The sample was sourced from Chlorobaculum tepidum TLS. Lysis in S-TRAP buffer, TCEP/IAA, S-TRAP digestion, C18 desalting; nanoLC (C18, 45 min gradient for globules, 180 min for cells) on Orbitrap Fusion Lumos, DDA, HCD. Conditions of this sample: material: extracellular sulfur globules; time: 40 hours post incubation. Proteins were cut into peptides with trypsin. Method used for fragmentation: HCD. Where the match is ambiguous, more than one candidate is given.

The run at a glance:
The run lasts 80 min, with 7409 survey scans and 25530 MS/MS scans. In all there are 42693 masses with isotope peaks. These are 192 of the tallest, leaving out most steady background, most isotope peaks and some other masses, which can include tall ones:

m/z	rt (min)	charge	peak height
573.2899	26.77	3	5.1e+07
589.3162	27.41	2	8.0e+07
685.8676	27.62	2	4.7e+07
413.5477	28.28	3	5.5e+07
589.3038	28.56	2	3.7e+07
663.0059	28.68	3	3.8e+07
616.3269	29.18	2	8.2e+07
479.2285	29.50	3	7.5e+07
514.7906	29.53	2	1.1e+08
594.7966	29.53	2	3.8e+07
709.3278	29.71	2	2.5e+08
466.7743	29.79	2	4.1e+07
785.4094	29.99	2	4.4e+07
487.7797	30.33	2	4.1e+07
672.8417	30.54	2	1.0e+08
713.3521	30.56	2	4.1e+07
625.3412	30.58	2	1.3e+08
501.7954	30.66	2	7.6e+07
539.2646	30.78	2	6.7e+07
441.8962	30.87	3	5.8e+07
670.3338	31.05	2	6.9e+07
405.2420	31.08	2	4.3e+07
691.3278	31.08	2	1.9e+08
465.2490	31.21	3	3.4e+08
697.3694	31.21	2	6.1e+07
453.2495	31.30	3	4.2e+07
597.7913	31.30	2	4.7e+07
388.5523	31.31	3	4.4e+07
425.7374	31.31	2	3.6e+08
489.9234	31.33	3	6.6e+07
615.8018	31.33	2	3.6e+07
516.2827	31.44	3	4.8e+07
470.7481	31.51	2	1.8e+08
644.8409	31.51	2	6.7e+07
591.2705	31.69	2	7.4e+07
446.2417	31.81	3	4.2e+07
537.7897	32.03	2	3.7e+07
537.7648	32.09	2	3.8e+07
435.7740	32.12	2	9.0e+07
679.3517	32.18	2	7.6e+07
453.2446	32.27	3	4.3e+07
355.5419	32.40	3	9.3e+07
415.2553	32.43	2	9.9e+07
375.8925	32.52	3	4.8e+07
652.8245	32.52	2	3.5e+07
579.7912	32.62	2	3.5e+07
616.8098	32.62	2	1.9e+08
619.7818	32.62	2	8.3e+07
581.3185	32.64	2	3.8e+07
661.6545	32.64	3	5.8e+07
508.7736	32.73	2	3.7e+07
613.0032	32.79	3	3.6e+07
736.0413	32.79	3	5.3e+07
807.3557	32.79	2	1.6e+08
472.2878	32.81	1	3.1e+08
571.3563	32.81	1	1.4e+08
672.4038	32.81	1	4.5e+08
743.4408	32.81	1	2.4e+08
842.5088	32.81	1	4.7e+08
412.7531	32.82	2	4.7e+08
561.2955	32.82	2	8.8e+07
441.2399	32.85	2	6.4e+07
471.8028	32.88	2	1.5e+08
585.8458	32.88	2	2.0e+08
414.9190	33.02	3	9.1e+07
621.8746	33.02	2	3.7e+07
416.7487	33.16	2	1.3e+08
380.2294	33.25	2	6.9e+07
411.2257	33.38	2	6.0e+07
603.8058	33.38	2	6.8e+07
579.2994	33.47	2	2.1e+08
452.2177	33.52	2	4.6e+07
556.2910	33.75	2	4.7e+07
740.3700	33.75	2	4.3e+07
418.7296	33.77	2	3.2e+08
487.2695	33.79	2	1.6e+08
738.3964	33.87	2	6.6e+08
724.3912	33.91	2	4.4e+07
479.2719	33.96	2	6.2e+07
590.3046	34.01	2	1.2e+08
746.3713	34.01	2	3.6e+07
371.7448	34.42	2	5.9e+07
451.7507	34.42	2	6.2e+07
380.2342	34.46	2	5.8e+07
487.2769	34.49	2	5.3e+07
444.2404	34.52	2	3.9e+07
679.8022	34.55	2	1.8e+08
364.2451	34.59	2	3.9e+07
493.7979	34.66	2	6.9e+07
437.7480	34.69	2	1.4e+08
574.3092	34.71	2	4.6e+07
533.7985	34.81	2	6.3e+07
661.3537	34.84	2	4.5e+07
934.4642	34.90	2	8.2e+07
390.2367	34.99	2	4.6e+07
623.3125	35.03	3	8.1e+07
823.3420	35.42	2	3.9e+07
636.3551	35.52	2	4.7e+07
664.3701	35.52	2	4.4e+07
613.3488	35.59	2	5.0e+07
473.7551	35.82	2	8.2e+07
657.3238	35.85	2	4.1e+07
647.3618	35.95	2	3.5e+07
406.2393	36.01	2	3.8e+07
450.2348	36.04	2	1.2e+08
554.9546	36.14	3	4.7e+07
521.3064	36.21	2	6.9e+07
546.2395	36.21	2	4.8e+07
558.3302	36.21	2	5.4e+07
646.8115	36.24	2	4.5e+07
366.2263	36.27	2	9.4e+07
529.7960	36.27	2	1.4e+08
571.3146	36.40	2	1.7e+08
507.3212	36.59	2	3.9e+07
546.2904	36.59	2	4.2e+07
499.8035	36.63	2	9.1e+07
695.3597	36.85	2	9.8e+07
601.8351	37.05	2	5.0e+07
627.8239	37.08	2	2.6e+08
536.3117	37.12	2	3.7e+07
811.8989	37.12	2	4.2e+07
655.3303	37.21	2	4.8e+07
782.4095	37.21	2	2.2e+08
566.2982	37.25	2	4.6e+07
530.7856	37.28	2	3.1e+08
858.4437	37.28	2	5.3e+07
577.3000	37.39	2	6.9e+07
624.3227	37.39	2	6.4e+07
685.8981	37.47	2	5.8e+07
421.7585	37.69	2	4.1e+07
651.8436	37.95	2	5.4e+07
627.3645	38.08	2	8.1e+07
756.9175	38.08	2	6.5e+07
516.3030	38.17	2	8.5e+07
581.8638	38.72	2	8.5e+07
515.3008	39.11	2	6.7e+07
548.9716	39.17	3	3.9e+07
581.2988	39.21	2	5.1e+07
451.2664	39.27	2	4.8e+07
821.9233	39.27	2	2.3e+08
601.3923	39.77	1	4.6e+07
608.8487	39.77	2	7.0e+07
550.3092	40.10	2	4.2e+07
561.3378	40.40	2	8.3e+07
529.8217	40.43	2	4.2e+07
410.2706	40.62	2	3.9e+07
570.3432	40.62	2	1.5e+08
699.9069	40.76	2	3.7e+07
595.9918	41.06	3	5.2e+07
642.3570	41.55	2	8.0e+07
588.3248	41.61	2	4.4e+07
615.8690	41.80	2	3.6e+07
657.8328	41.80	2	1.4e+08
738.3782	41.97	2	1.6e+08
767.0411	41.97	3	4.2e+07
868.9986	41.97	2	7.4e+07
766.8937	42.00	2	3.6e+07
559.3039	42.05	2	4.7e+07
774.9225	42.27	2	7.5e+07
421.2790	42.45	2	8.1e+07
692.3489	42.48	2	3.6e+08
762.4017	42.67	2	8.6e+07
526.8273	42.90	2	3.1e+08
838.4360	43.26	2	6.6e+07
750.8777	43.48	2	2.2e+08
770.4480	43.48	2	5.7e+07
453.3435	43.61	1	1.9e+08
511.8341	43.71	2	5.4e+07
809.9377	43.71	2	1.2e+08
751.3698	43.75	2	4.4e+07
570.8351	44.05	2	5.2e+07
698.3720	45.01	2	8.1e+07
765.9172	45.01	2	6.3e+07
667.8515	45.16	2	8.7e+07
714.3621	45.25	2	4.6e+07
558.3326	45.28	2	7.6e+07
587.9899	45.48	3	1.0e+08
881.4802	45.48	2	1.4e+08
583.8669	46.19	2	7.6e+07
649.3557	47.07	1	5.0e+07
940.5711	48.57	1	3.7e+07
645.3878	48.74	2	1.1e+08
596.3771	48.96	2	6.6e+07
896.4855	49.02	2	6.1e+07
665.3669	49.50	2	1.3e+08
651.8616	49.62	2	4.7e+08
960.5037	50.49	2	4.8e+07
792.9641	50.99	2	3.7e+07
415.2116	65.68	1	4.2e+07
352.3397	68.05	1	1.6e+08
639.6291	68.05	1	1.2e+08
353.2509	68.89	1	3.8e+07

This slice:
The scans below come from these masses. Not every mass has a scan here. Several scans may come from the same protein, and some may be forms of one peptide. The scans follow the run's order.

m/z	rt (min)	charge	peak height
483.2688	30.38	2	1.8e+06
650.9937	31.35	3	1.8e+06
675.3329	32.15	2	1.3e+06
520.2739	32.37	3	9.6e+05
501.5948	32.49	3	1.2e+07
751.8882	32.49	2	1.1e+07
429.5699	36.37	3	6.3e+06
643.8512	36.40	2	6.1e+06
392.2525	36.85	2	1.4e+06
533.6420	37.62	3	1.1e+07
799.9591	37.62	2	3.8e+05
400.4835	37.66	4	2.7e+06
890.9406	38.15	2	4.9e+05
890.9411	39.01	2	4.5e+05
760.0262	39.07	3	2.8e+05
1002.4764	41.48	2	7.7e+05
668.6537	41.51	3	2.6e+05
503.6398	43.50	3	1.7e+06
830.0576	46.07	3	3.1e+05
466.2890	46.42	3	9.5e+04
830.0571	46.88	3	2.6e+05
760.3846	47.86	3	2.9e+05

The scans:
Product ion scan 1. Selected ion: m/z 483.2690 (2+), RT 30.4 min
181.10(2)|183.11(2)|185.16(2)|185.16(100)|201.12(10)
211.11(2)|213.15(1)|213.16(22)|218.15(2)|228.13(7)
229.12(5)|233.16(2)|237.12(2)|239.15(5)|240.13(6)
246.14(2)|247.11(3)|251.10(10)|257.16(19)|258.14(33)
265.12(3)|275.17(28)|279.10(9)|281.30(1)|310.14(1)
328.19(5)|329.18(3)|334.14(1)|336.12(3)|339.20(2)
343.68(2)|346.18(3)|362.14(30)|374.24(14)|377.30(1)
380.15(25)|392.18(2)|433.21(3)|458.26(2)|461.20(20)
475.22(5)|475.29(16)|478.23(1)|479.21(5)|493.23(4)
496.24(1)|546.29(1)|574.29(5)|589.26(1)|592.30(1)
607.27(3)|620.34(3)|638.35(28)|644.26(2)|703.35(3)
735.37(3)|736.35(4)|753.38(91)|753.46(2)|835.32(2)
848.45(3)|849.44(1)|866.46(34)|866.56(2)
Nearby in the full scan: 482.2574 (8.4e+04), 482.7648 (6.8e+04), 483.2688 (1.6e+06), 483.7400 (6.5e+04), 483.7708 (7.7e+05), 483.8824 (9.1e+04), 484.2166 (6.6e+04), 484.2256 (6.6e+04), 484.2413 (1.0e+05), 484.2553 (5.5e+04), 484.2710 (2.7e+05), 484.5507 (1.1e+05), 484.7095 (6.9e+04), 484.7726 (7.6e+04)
Candidate sequences:
  VLDYTVQK (0.99)
Fragment annotation: 275.17 -> y_2 +QK; 374.24 -> y_3 +V; 475.29 -> y_4 +T; 638.35 -> y_5 +Y; 753.38 -> y_6 +D; 866.46 -> y_7 +L; 213.16 -> b_2 +VL; 328.19 -> b_3 +D; 592.30 -> b_5 +YT; 257.16 -> y_2-H2O; 258.14 -> y_2-NH3; 458.26 -> y_4-NH3; 620.34 -> y_5-H2O; 735.37 -> y_6-H2O; 736.35 -> y_6-NH3; 848.45 -> y_7-H2O; 849.44 -> y_7-NH3; 574.29 -> b_5-H2O; 185.16 -> a_2; 183.11 -> internal-TV-H2O; 201.12 -> internal-TV; 228.13 -> internal-VQ; 229.12 -> internal-LD; 237.12 -> internal-YT-CO; 247.11 -> internal-YT-H2O; 251.10 -> internal-DY-CO; 265.12 -> internal-YT; 279.10 -> internal-DY; 329.18 -> internal-TVQ; 362.14 -> internal-DYT-H2O; 380.15 -> internal-DYT; 392.18 -> internal-LDY; 479.21 -> internal-DYTV; 493.23 -> internal-LDYT

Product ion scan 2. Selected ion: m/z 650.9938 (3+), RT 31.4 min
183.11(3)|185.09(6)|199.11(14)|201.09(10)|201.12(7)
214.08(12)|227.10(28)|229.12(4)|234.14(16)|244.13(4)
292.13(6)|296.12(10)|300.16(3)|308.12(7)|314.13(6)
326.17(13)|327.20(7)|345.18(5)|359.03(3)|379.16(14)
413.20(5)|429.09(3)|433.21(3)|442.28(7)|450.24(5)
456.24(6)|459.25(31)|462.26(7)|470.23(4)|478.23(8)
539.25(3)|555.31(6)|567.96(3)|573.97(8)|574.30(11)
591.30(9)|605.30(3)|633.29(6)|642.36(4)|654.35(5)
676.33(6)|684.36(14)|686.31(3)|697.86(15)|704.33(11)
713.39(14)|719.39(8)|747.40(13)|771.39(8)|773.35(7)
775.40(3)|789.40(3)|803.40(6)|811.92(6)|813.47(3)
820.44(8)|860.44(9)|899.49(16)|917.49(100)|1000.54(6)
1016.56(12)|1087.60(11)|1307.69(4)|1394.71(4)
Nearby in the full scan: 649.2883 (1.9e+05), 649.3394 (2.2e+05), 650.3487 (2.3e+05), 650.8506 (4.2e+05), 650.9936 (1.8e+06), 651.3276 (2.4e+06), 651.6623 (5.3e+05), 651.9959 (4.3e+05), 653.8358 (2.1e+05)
Candidate sequences:
  GSSPEVSGYAVPTKEVESK (0.99)
Fragment annotation: 234.14 -> y_2 +SK; 462.26 -> y_4 +VE; 591.30 -> y_5 +E; 719.39 -> y_6 +K; 820.44 -> y_7 +T; 917.49 -> y_8 +P; 459.25 -> y_8++; 1016.56 -> y_9 +V; 1087.60 -> y_10 +A; 1307.69 -> y_12 +GY; 654.35 -> y_12++; 1394.71 -> y_13 +S; 697.86 -> y_13++; 747.40 -> y_14++ +V; 811.92 -> y_15++ +E; 860.44 -> y_16++ +P; 573.97 -> y_16+++; 345.18 -> y_3-H2O; 899.49 -> y_8-H2O; 803.40 -> y_15-NH3++; 214.08 -> b_3-H2O; 539.25 -> b_6-H2O; 185.09 -> internal-SP; 199.11 -> internal-PT; 201.12 -> internal-EV-CO; 227.10 -> internal-PE; 229.12 -> internal-EV; 244.13 -> internal-VSG; 292.13 -> internal-GYA; 296.12 -> internal-SPE-H2O; 308.12 -> internal-SGY; 314.13 -> internal-SPE; 326.17 -> internal-PEV; 327.20 -> internal-PTK; 379.16 -> internal-SGYA; 413.20 -> internal-SPEV; 456.24 -> internal-PTKE; 470.23 -> internal-PEVSG; 555.31 -> internal-PTKEV; 633.29 -> internal-PEVSGY; 684.36 -> internal-PTKEVE; 574.30 -> y_16+++ M+1
Probably mixed in: AEVTSVAAEPAVR, charge 2, m/z 650.35; its peaks: 201.09 -> b_2; 300.16 -> b_3; 442.28 -> y_4; 642.36 -> y_6; 713.39 -> y_7; 1000.54 -> y_10

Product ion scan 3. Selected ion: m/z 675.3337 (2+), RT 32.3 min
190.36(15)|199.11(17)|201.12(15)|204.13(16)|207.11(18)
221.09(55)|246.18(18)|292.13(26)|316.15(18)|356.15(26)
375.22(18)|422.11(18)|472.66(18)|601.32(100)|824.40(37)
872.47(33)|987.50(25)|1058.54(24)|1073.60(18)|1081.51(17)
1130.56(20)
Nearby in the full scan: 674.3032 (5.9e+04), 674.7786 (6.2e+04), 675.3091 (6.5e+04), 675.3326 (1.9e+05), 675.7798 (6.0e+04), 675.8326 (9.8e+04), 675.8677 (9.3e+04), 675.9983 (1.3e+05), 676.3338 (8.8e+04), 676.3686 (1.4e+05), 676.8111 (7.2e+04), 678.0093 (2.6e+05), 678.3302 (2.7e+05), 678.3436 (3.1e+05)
Candidate sequences:
  YGAADGTIPEEVK (0.99)
Fragment annotation: 246.18 -> y_2 +VK; 375.22 -> y_3 +E; 601.32 -> y_5 +PE; 872.47 -> y_8 +GTI; 987.50 -> y_9 +D; 1058.54 -> y_10 +A; 221.09 -> b_2 +YG; 292.13 -> b_3 +A; 356.15 -> internal-PEE

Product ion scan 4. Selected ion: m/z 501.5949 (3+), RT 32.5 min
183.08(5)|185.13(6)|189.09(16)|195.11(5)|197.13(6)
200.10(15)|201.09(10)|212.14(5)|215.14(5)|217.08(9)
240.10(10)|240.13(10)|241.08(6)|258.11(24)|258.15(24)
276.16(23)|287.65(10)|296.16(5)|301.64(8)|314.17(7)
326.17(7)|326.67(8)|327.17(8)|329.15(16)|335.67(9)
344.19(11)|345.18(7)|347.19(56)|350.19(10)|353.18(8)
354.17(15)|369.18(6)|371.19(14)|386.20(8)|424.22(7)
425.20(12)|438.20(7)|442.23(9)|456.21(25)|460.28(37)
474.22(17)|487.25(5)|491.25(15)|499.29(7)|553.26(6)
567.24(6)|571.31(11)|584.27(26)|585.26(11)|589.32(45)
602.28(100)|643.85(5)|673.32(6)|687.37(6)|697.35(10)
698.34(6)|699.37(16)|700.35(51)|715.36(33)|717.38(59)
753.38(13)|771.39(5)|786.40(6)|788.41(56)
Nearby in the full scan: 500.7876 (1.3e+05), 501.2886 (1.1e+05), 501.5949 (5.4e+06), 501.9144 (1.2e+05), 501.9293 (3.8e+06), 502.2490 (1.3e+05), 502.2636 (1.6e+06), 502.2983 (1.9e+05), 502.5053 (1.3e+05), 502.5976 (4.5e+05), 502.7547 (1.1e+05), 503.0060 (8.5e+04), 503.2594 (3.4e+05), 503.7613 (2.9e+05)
Candidate sequences:
  DTKEQIAQEIAEK (0.99)
Fragment annotation: 276.16 -> y_2 +EK; 347.19 -> y_3 +A; 460.28 -> y_4 +I; 589.32 -> y_5 +E; 717.38 -> y_6 +Q; 788.41 -> y_7 +A; 643.85 -> y_11++; 217.08 -> b_2 +DT; 345.18 -> b_3 +K; 474.22 -> b_4 +E; 602.28 -> b_5 +Q; 301.64 -> b_5++; 715.36 -> b_6 +I; 786.40 -> b_7 +A; 258.15 -> y_2-H2O; 571.31 -> y_5-H2O; 699.37 -> y_6-H2O; 700.35 -> y_6-NH3; 350.19 -> y_6-H2O++; 771.39 -> y_7-NH3; 327.17 -> b_3-H2O; 456.21 -> b_4-H2O; 584.27 -> b_5-H2O; 585.26 -> b_5-NH3; 697.35 -> b_6-H2O; 698.34 -> b_6-NH3; 189.09 -> a_2; 687.37 -> a_6; 183.08 -> internal-AE-H2O; 185.13 -> internal-IA; 200.10 -> internal-AQ; 201.09 -> internal-AE; 240.10 -> internal-EQ-H2O; 258.11 -> internal-EQ; 296.16 -> internal-EIA-H2O; 314.17 -> internal-EIA; 329.15 -> internal-AQE; 353.18 -> internal-EQI-H2O; 371.19 -> internal-EQI; 386.20 -> internal-KEQ; 442.23 -> internal-EQIA; 487.25 -> internal-TKEQ; 499.29 -> internal-KEQI

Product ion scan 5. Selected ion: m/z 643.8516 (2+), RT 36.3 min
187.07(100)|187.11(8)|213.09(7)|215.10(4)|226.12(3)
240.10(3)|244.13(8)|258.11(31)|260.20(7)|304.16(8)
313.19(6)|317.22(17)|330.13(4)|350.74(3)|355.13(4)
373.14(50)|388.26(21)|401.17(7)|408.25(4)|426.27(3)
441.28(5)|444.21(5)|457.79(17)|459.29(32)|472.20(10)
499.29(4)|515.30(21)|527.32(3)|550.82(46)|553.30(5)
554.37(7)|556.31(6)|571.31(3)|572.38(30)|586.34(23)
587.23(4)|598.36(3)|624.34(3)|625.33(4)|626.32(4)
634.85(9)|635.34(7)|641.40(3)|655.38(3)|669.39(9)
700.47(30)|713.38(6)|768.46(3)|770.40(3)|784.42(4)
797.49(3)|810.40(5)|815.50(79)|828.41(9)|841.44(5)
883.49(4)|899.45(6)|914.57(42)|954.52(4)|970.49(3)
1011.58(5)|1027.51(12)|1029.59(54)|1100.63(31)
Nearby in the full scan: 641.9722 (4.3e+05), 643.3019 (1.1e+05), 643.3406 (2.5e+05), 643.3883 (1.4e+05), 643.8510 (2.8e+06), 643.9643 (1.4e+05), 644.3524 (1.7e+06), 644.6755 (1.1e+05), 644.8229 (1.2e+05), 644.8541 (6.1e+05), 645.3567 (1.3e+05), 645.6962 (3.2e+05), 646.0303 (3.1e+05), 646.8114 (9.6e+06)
Candidate sequences:
  DAADVDKLAAGLK (0.99)
Fragment annotation: 260.20 -> y_2 +LK; 317.22 -> y_3 +G; 388.26 -> y_4 +A; 459.29 -> y_5 +A; 572.38 -> y_6 +L; 700.47 -> y_7 +K; 350.74 -> y_7++; 815.50 -> y_8 +D; 408.25 -> y_8++; 914.57 -> y_9 +V; 457.79 -> y_9++; 1029.59 -> y_10 +D; 515.30 -> y_10++; 1100.63 -> y_11 +A; 550.82 -> y_11++; 586.34 -> y_12++ +A; 187.07 -> b_2 +DA; 258.11 -> b_3 +A; 373.14 -> b_4 +D; 472.20 -> b_5 +V; 587.23 -> b_6 +D; 828.41 -> b_8 +KL; 899.45 -> b_9 +A; 970.49 -> b_10 +A; 1027.51 -> b_11 +G; 797.49 -> y_8-H2O; 1011.58 -> y_10-H2O; 240.10 -> b_3-H2O; 355.13 -> b_4-H2O; 810.40 -> b_8-H2O; 444.21 -> a_5; 634.85 -> prec-H2O++; 635.34 -> prec-NH3++; 187.11 -> internal-DV-CO; 215.10 -> internal-DV; 244.13 -> internal-DK; 313.19 -> internal-LAAG; 330.13 -> internal-DVD; 401.17 -> internal-ADVD

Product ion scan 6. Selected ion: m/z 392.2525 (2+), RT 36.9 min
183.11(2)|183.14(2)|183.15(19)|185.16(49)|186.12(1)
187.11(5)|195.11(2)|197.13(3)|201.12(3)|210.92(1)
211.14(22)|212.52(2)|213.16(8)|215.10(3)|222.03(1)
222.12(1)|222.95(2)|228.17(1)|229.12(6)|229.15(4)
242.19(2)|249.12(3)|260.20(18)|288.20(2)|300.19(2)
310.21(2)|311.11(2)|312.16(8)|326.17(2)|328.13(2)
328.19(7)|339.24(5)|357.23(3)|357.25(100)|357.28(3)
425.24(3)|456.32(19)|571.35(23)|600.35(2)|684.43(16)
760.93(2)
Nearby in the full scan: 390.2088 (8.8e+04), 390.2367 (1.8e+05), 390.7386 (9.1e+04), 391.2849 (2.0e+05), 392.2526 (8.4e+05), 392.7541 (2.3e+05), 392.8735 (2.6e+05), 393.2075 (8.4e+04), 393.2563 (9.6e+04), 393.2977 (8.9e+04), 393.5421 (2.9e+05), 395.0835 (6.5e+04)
Candidate sequences:
  VLDVPLK (0.99)
Fragment annotation: 260.20 -> y_2 +LK; 357.25 -> y_3 +P; 456.32 -> y_4 +V; 571.35 -> y_5 +D; 684.43 -> y_6 +L; 213.16 -> b_2 +VL; 328.19 -> b_3 +D; 242.19 -> y_2-H2O; 339.24 -> y_3-H2O; 185.16 -> a_2; 300.19 -> a_3; 183.15 -> internal-PL-CO; 187.11 -> internal-DV-CO; 197.13 -> internal-VP; 201.12 -> internal-LD-CO; 211.14 -> internal-PL; 215.10 -> internal-DV; 229.12 -> internal-LD; 310.21 -> internal-VPL; 312.16 -> internal-DVP; 425.24 -> internal-LDVP

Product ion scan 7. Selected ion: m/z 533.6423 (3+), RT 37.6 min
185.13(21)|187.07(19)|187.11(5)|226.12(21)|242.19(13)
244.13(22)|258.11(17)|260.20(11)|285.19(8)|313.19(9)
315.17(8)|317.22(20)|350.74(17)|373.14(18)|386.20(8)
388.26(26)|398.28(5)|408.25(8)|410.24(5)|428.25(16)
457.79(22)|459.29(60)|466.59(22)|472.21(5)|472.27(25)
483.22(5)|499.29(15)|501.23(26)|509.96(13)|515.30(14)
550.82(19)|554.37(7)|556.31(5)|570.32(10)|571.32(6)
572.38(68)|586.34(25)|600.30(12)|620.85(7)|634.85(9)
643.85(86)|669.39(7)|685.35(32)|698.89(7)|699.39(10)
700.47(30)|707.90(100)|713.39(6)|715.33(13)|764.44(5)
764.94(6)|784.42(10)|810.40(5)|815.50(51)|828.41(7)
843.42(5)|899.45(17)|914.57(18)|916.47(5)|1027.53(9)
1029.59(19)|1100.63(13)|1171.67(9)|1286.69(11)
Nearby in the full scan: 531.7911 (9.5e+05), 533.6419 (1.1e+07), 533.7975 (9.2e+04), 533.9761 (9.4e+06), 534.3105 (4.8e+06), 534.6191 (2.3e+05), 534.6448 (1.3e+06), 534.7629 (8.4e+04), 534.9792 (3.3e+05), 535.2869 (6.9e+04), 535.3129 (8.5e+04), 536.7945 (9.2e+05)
Relative to scan 5, the neutral mass is about 312.22 Da heavier. Recurring here: scan 5's y_8++, y_9, y_9++, y_10, y_10++, y_11, y_11++ and y_12++. Moved by the same mass: scan 5's b_2 to 499.29 (b_5 here), b_3 to 570.32 (b_6 here), b_4 to 685.35 (b_7 here), b_5 to 784.42 (b_8 here), b_6 to 899.45 (b_9 here).
Candidate sequences:
  ALKDAADVDKLAAGLK (0.99)
Fragment annotation: 260.20 -> y_2 +LK; 317.22 -> y_3 +G; 388.26 -> y_4 +A; 459.29 -> y_5 +A; 572.38 -> y_6 +L; 700.47 -> y_7 +K; 350.74 -> y_7++; 815.50 -> y_8 +D; 408.25 -> y_8++; 914.57 -> y_9 +V; 457.79 -> y_9++; 1029.59 -> y_10 +D; 515.30 -> y_10++; 1100.63 -> y_11 +A; 550.82 -> y_11++; 1171.67 -> y_12 +A; 586.34 -> y_12++; 1286.69 -> y_13 +D; 643.85 -> y_13++; 707.90 -> y_14++ +K; 472.27 -> y_14+++; 764.44 -> y_15++ +L; 509.96 -> y_15+++; 185.13 -> b_2 +AL; 428.25 -> b_4 +KD; 499.29 -> b_5 +A; 570.32 -> b_6 +A; 685.35 -> b_7 +D; 784.42 -> b_8 +V; 899.45 -> b_9 +D; 242.19 -> y_2-H2O; 634.85 -> y_13-H2O++; 698.89 -> y_14-H2O++; 699.39 -> y_14-NH3++; 410.24 -> b_4-H2O; 187.07 -> internal-DA; 244.13 -> internal-KD; 258.11 -> internal-DAA; 313.19 -> internal-LAAG; 315.17 -> internal-KDA; 373.14 -> internal-DAAD; 386.20 -> internal-KDAA; 764.94 -> y_15++ M+1

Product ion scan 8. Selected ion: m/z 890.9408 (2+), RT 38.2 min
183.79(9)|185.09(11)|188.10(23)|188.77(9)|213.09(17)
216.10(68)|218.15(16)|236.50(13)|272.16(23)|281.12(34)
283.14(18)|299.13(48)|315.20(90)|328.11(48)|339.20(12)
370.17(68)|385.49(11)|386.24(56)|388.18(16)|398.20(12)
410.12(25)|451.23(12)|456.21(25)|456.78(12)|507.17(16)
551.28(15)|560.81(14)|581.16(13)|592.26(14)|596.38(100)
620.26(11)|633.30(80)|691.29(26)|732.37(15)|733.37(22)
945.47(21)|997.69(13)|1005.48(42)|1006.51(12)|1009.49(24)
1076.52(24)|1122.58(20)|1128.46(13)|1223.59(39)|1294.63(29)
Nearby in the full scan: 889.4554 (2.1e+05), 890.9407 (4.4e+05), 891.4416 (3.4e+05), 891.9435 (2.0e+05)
Candidate sequences: not identified

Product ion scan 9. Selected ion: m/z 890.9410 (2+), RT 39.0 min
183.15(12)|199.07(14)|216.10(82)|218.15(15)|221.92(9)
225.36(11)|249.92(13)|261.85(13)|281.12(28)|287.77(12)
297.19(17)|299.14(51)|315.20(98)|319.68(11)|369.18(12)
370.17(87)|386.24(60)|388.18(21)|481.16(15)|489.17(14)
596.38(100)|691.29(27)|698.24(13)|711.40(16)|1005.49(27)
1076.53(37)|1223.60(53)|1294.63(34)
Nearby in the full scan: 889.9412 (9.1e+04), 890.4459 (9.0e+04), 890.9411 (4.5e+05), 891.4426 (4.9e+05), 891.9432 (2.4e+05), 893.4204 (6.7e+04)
Candidate sequences: none found

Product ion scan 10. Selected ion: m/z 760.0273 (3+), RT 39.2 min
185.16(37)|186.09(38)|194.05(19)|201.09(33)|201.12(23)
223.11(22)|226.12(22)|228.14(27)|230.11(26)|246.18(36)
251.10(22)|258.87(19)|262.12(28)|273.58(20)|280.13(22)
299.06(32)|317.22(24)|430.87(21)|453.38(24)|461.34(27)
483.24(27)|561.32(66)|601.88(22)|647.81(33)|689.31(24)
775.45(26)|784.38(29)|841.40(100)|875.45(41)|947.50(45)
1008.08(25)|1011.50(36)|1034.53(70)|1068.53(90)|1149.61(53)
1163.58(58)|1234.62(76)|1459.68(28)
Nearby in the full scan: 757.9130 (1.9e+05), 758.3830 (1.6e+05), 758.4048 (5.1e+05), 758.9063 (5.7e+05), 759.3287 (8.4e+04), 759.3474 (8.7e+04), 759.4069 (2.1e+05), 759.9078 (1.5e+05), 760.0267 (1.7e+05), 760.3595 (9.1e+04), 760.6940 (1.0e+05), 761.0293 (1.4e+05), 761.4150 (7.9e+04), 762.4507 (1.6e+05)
Candidate sequences:
  SAAEM[Oxidation]SLLFDNAHGELDNTVK (0.60)
Fragment annotation: 246.18 -> y_2 +VK; 875.45 -> y_8; 1459.68 -> y_13; 230.11 -> b_3 +SAA; 647.81 -> y_12-H2O++

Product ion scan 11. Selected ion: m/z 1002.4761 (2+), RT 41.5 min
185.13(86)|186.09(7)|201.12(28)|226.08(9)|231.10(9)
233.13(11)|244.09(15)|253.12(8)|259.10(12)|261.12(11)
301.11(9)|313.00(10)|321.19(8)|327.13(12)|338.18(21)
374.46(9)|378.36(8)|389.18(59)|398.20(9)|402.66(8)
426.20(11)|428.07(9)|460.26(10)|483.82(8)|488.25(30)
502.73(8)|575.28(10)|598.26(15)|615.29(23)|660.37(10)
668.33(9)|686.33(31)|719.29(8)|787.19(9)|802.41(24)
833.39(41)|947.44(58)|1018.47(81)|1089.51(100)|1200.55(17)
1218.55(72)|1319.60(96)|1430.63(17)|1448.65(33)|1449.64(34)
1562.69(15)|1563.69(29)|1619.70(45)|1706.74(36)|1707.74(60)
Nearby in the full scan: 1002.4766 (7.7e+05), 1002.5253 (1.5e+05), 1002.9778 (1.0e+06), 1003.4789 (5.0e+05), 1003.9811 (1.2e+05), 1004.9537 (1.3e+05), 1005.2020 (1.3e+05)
Candidate sequences:
  ALLSGNETEAANFANYYR (0.99)
Fragment annotation: 338.18 -> y_2 +YR; 615.29 -> y_4 +NY; 686.33 -> y_5 +A; 833.39 -> y_6 +F; 947.44 -> y_7 +N; 1018.47 -> y_8 +A; 1089.51 -> y_9 +A; 1218.55 -> y_10 +E; 1319.60 -> y_11 +T; 1448.65 -> y_12 +E; 1562.69 -> y_13 +N; 1619.70 -> y_14 +G; 1706.74 -> y_15 +S; 185.13 -> b_2 +AL; 598.26 -> y_4-NH3; 1200.55 -> y_10-H2O; 1430.63 -> y_12-H2O; 668.33 -> b_7-NH3; 186.09 -> internal-AN; 201.12 -> internal-LS; 226.08 -> internal-NE-H2O; 231.10 -> internal-ET; 244.09 -> internal-NE; 259.10 -> internal-SGN; 301.11 -> internal-GNE; 1449.64 -> y_12 M+1; 1707.74 -> y_15 M+1

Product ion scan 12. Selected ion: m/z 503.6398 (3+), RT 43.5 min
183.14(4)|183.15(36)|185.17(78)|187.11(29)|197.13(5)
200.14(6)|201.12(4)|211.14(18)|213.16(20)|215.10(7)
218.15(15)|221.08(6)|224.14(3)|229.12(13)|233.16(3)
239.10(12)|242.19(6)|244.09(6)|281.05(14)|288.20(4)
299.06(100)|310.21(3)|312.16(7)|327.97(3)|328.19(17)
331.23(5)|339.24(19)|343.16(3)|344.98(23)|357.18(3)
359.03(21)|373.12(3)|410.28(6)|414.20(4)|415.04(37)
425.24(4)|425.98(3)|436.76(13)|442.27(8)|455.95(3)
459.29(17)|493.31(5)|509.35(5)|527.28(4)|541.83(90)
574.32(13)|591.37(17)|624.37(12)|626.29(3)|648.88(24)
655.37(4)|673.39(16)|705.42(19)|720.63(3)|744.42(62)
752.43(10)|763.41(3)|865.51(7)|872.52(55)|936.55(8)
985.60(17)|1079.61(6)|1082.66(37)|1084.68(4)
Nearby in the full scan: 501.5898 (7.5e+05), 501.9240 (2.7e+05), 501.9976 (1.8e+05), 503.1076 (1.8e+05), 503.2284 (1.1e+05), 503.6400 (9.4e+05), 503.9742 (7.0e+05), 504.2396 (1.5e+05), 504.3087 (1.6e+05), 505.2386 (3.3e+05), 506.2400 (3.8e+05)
Relative to scan 6, this peptide measures about 725.41 Da heavier. Recurring here: that scan's b_2 and b_3. Moved by the same mass: scan 6's y_2 to 985.60 (y_9 here), y_3 to 1082.66 (y_10 here).
Candidate sequences:
  VLDVPLKAVDQLAK (0.99)
Fragment annotation: 218.15 -> y_2 +AK; 331.23 -> y_3 +L; 459.29 -> y_4 +Q; 574.32 -> y_5 +D; 673.39 -> y_6 +V; 744.42 -> y_7 +A; 872.52 -> y_8 +K; 436.76 -> y_8++; 985.60 -> y_9 +L; 493.31 -> y_9++; 1082.66 -> y_10 +P; 541.83 -> y_10++; 591.37 -> y_11++ +V; 648.88 -> y_12++ +D; 705.42 -> y_13++ +L; 213.16 -> b_2 +VL; 328.19 -> b_3 +D; 200.14 -> y_2-H2O; 201.12 -> y_2-NH3; 442.27 -> y_4-NH3; 655.37 -> y_6-H2O; 185.17 -> a_2; 183.15 -> internal-PL-CO; 187.11 -> internal-DV-CO; 197.13 -> internal-VP; 211.14 -> internal-PL; 215.10 -> internal-DV; 229.12 -> internal-LD; 242.19 -> internal-LK; 244.09 -> internal-DQ; 310.21 -> internal-VPL; 312.16 -> internal-DVP; 339.24 -> internal-PLK; 343.16 -> internal-VDQ; 357.18 -> internal-DQL; 410.28 -> internal-PLKA; 414.20 -> internal-AVDQ; 425.24 -> internal-LDVP; 509.35 -> internal-PLKAV; 624.37 -> internal-PLKAVD

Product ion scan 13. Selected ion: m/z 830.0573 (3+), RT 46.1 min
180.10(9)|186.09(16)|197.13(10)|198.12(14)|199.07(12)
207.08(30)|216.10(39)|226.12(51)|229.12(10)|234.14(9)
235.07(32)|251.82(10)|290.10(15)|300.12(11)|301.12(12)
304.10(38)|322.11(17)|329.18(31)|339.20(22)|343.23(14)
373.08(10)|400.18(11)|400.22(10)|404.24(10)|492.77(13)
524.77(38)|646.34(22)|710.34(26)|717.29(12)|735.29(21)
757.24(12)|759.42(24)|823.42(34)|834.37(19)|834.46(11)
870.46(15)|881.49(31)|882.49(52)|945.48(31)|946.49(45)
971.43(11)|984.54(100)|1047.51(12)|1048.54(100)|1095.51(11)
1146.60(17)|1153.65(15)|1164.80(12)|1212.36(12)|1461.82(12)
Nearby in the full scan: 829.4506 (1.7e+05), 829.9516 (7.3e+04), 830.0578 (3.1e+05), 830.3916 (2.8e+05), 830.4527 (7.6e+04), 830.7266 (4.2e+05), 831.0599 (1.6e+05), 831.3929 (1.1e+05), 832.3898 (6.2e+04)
Candidate sequences:
  M[Dioxidation]ASIDGQVFGSDSLPQLSEM[Oxidation]LSK (0.40)
Fragment annotation: 234.14 -> y_2 +SK; 710.34 -> y_6; 823.42 -> y_7 +L; 1048.54 -> y_9 +PQ; 524.77 -> y_9++; 235.07 -> b_2 +M[Dioxidation]A; 322.11 -> b_3 +S; 735.29 -> b_7; 834.37 -> b_8 +V; 646.34 -> y_6-CH4SO; 759.42 -> y_7-CH4SO; 984.54 -> y_9-CH4SO; 492.77 -> y_9-CH4SO++; 304.10 -> b_3-H2O; 717.29 -> b_7-H2O; 207.08 -> a_2; 290.10 -> internal-SDS; 301.12 -> internal-DGQ; 329.18 -> internal-QLS; 339.20 -> internal-LPQ; 400.18 -> internal-DGQV

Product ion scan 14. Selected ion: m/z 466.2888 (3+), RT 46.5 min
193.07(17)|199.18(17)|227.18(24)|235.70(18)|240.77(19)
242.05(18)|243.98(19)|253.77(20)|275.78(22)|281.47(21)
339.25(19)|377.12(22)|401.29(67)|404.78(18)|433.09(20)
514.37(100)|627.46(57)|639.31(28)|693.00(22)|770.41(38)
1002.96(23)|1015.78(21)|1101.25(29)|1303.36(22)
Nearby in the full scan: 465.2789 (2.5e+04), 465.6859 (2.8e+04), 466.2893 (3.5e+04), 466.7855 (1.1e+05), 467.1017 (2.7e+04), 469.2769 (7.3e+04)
Candidate sequences:
  DSGKPATLILLIR (0.90)
Fragment annotation: 401.29 -> y_3 +LIR; 514.37 -> y_4 +L; 627.46 -> y_5 +I; 770.41 -> b_8; 639.31 -> b_7-H2O; 199.18 -> internal-LI-CO; 227.18 -> internal-LI

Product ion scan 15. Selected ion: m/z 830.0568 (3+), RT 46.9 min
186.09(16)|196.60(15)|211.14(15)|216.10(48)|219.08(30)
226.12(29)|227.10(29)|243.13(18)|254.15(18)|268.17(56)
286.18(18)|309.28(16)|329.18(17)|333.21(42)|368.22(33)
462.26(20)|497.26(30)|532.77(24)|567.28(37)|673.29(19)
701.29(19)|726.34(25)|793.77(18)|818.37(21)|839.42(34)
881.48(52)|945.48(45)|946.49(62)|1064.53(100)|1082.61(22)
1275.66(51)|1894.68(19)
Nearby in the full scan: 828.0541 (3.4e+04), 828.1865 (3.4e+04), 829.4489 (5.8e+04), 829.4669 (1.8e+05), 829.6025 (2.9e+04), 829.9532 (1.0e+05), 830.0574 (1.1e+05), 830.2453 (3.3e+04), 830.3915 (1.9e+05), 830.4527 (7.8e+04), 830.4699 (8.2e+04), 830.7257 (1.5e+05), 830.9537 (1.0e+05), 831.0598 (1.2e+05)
Candidate sequences:
  M[Oxidation]ASIDGQVFGSDSLPQLSEM[Dioxidation]LSK (0.40)
Fragment annotation: 726.34 -> y_6; 839.42 -> y_7 +L; 1064.53 -> y_9 +PQ; 532.77 -> y_9++; 219.08 -> b_2 +M[Oxidation]A; 818.37 -> b_8; 701.29 -> b_7-H2O; 329.18 -> internal-QLS

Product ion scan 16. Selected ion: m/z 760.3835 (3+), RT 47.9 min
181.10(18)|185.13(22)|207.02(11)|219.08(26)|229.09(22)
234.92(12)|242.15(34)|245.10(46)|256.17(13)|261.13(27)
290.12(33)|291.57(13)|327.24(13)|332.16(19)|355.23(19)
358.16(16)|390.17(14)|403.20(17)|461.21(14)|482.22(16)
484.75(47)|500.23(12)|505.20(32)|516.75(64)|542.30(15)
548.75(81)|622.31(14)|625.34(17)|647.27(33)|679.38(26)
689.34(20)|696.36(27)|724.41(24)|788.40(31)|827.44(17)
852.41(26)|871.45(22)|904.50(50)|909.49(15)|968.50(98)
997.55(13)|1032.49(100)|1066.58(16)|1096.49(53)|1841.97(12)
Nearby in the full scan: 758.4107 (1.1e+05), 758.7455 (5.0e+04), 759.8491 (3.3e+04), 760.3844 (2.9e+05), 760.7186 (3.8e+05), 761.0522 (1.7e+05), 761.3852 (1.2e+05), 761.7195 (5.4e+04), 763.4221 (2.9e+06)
Candidate sequences:
  LAGLLNNMVASVPM[Oxidation]VM[Dioxidation]NAVMR (0.25)
  LAGLLNNMVASVPM[Oxidation]VMNAVM[Dioxidation]R (0.15)
Too few site-determining ions to place the modification firmly.
Fragment annotation for the first candidate: 852.41 -> y_7; 1096.49 -> y_9 +PM[Oxidation]; 548.75 -> y_9++; 185.13 -> b_2 +LA; 242.15 -> b_3 +G; 355.23 -> b_4 +L; 827.44 -> b_8; 997.55 -> b_10 +VA; 1032.49 -> y_9-CH4SO; 516.75 -> y_9-CH4SO++; 679.38 -> b_7-NH3; 909.49 -> b_9-NH3; 1066.58 -> b_11-H2O; 327.24 -> a_4

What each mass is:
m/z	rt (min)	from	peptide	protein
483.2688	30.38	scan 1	VLDYTVQK	dnaE
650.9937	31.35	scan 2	GSSPEVSGYAVPTKEVESK	csmA
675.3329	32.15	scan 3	YGAADGTIPEEVK	dnaE
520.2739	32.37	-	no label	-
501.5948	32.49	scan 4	DTKEQIAQEIAEK	rplJ
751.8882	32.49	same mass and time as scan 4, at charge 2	DTKEQIAQEIAEK	rplJ
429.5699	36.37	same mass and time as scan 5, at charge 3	DAADVDKLAAGLK	rplJ
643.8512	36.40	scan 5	DAADVDKLAAGLK	rplJ
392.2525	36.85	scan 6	VLDVPLK	dnaE
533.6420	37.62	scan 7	ALKDAADVDKLAAGLK	rplJ
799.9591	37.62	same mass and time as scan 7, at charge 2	ALKDAADVDKLAAGLK	rplJ
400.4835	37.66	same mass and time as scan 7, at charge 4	ALKDAADVDKLAAGLK	rplJ
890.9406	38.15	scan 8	no label	-
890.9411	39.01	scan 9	no label	-
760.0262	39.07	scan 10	SAAEM[Oxidation]SLLFDNAHGELDNTVK (uncertain)	dnaE, if the peptide is right
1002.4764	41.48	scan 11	ALLSGNETEAANFANYYR	dnaE
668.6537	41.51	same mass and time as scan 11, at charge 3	ALLSGNETEAANFANYYR	dnaE
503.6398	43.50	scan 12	VLDVPLKAVDQLAK	dnaE
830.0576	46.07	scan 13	M[Dioxidation]ASIDGQVFGSDSLPQLSEM[Oxidation]LSK (only a guess)	rplJ, if the peptide is right
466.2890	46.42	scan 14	DSGKPATLILLIR	dnaE
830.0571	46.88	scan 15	M[Oxidation]ASIDGQVFGSDSLPQLSEM[Dioxidation]LSK (only a guess)	rplJ, if the peptide is right
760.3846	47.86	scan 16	LAGLLNNMVASVPM[Oxidation]VM[Dioxidation]NAVMR (only a guess)	rplJ, if the peptide is right

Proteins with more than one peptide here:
- Scans 1, 3, 6, 11, 12 and 14: 6 peptides of DNA polymerase III subunit alpha (dnaE, Q8KE50). These scans cover residues 84-96, 149-166, 313-325, 417-424 and 451-464 of its 1190 residues. Scan 10 may belong here too.
- Scans 4, 5 and 7: 3 peptides of Large ribosomal subunit protein uL10 (rplJ, Q8KG17). These scans cover residues 5-17 and 62-77 of its 173 residues. Scans 13, 15 and 16 may belong here too.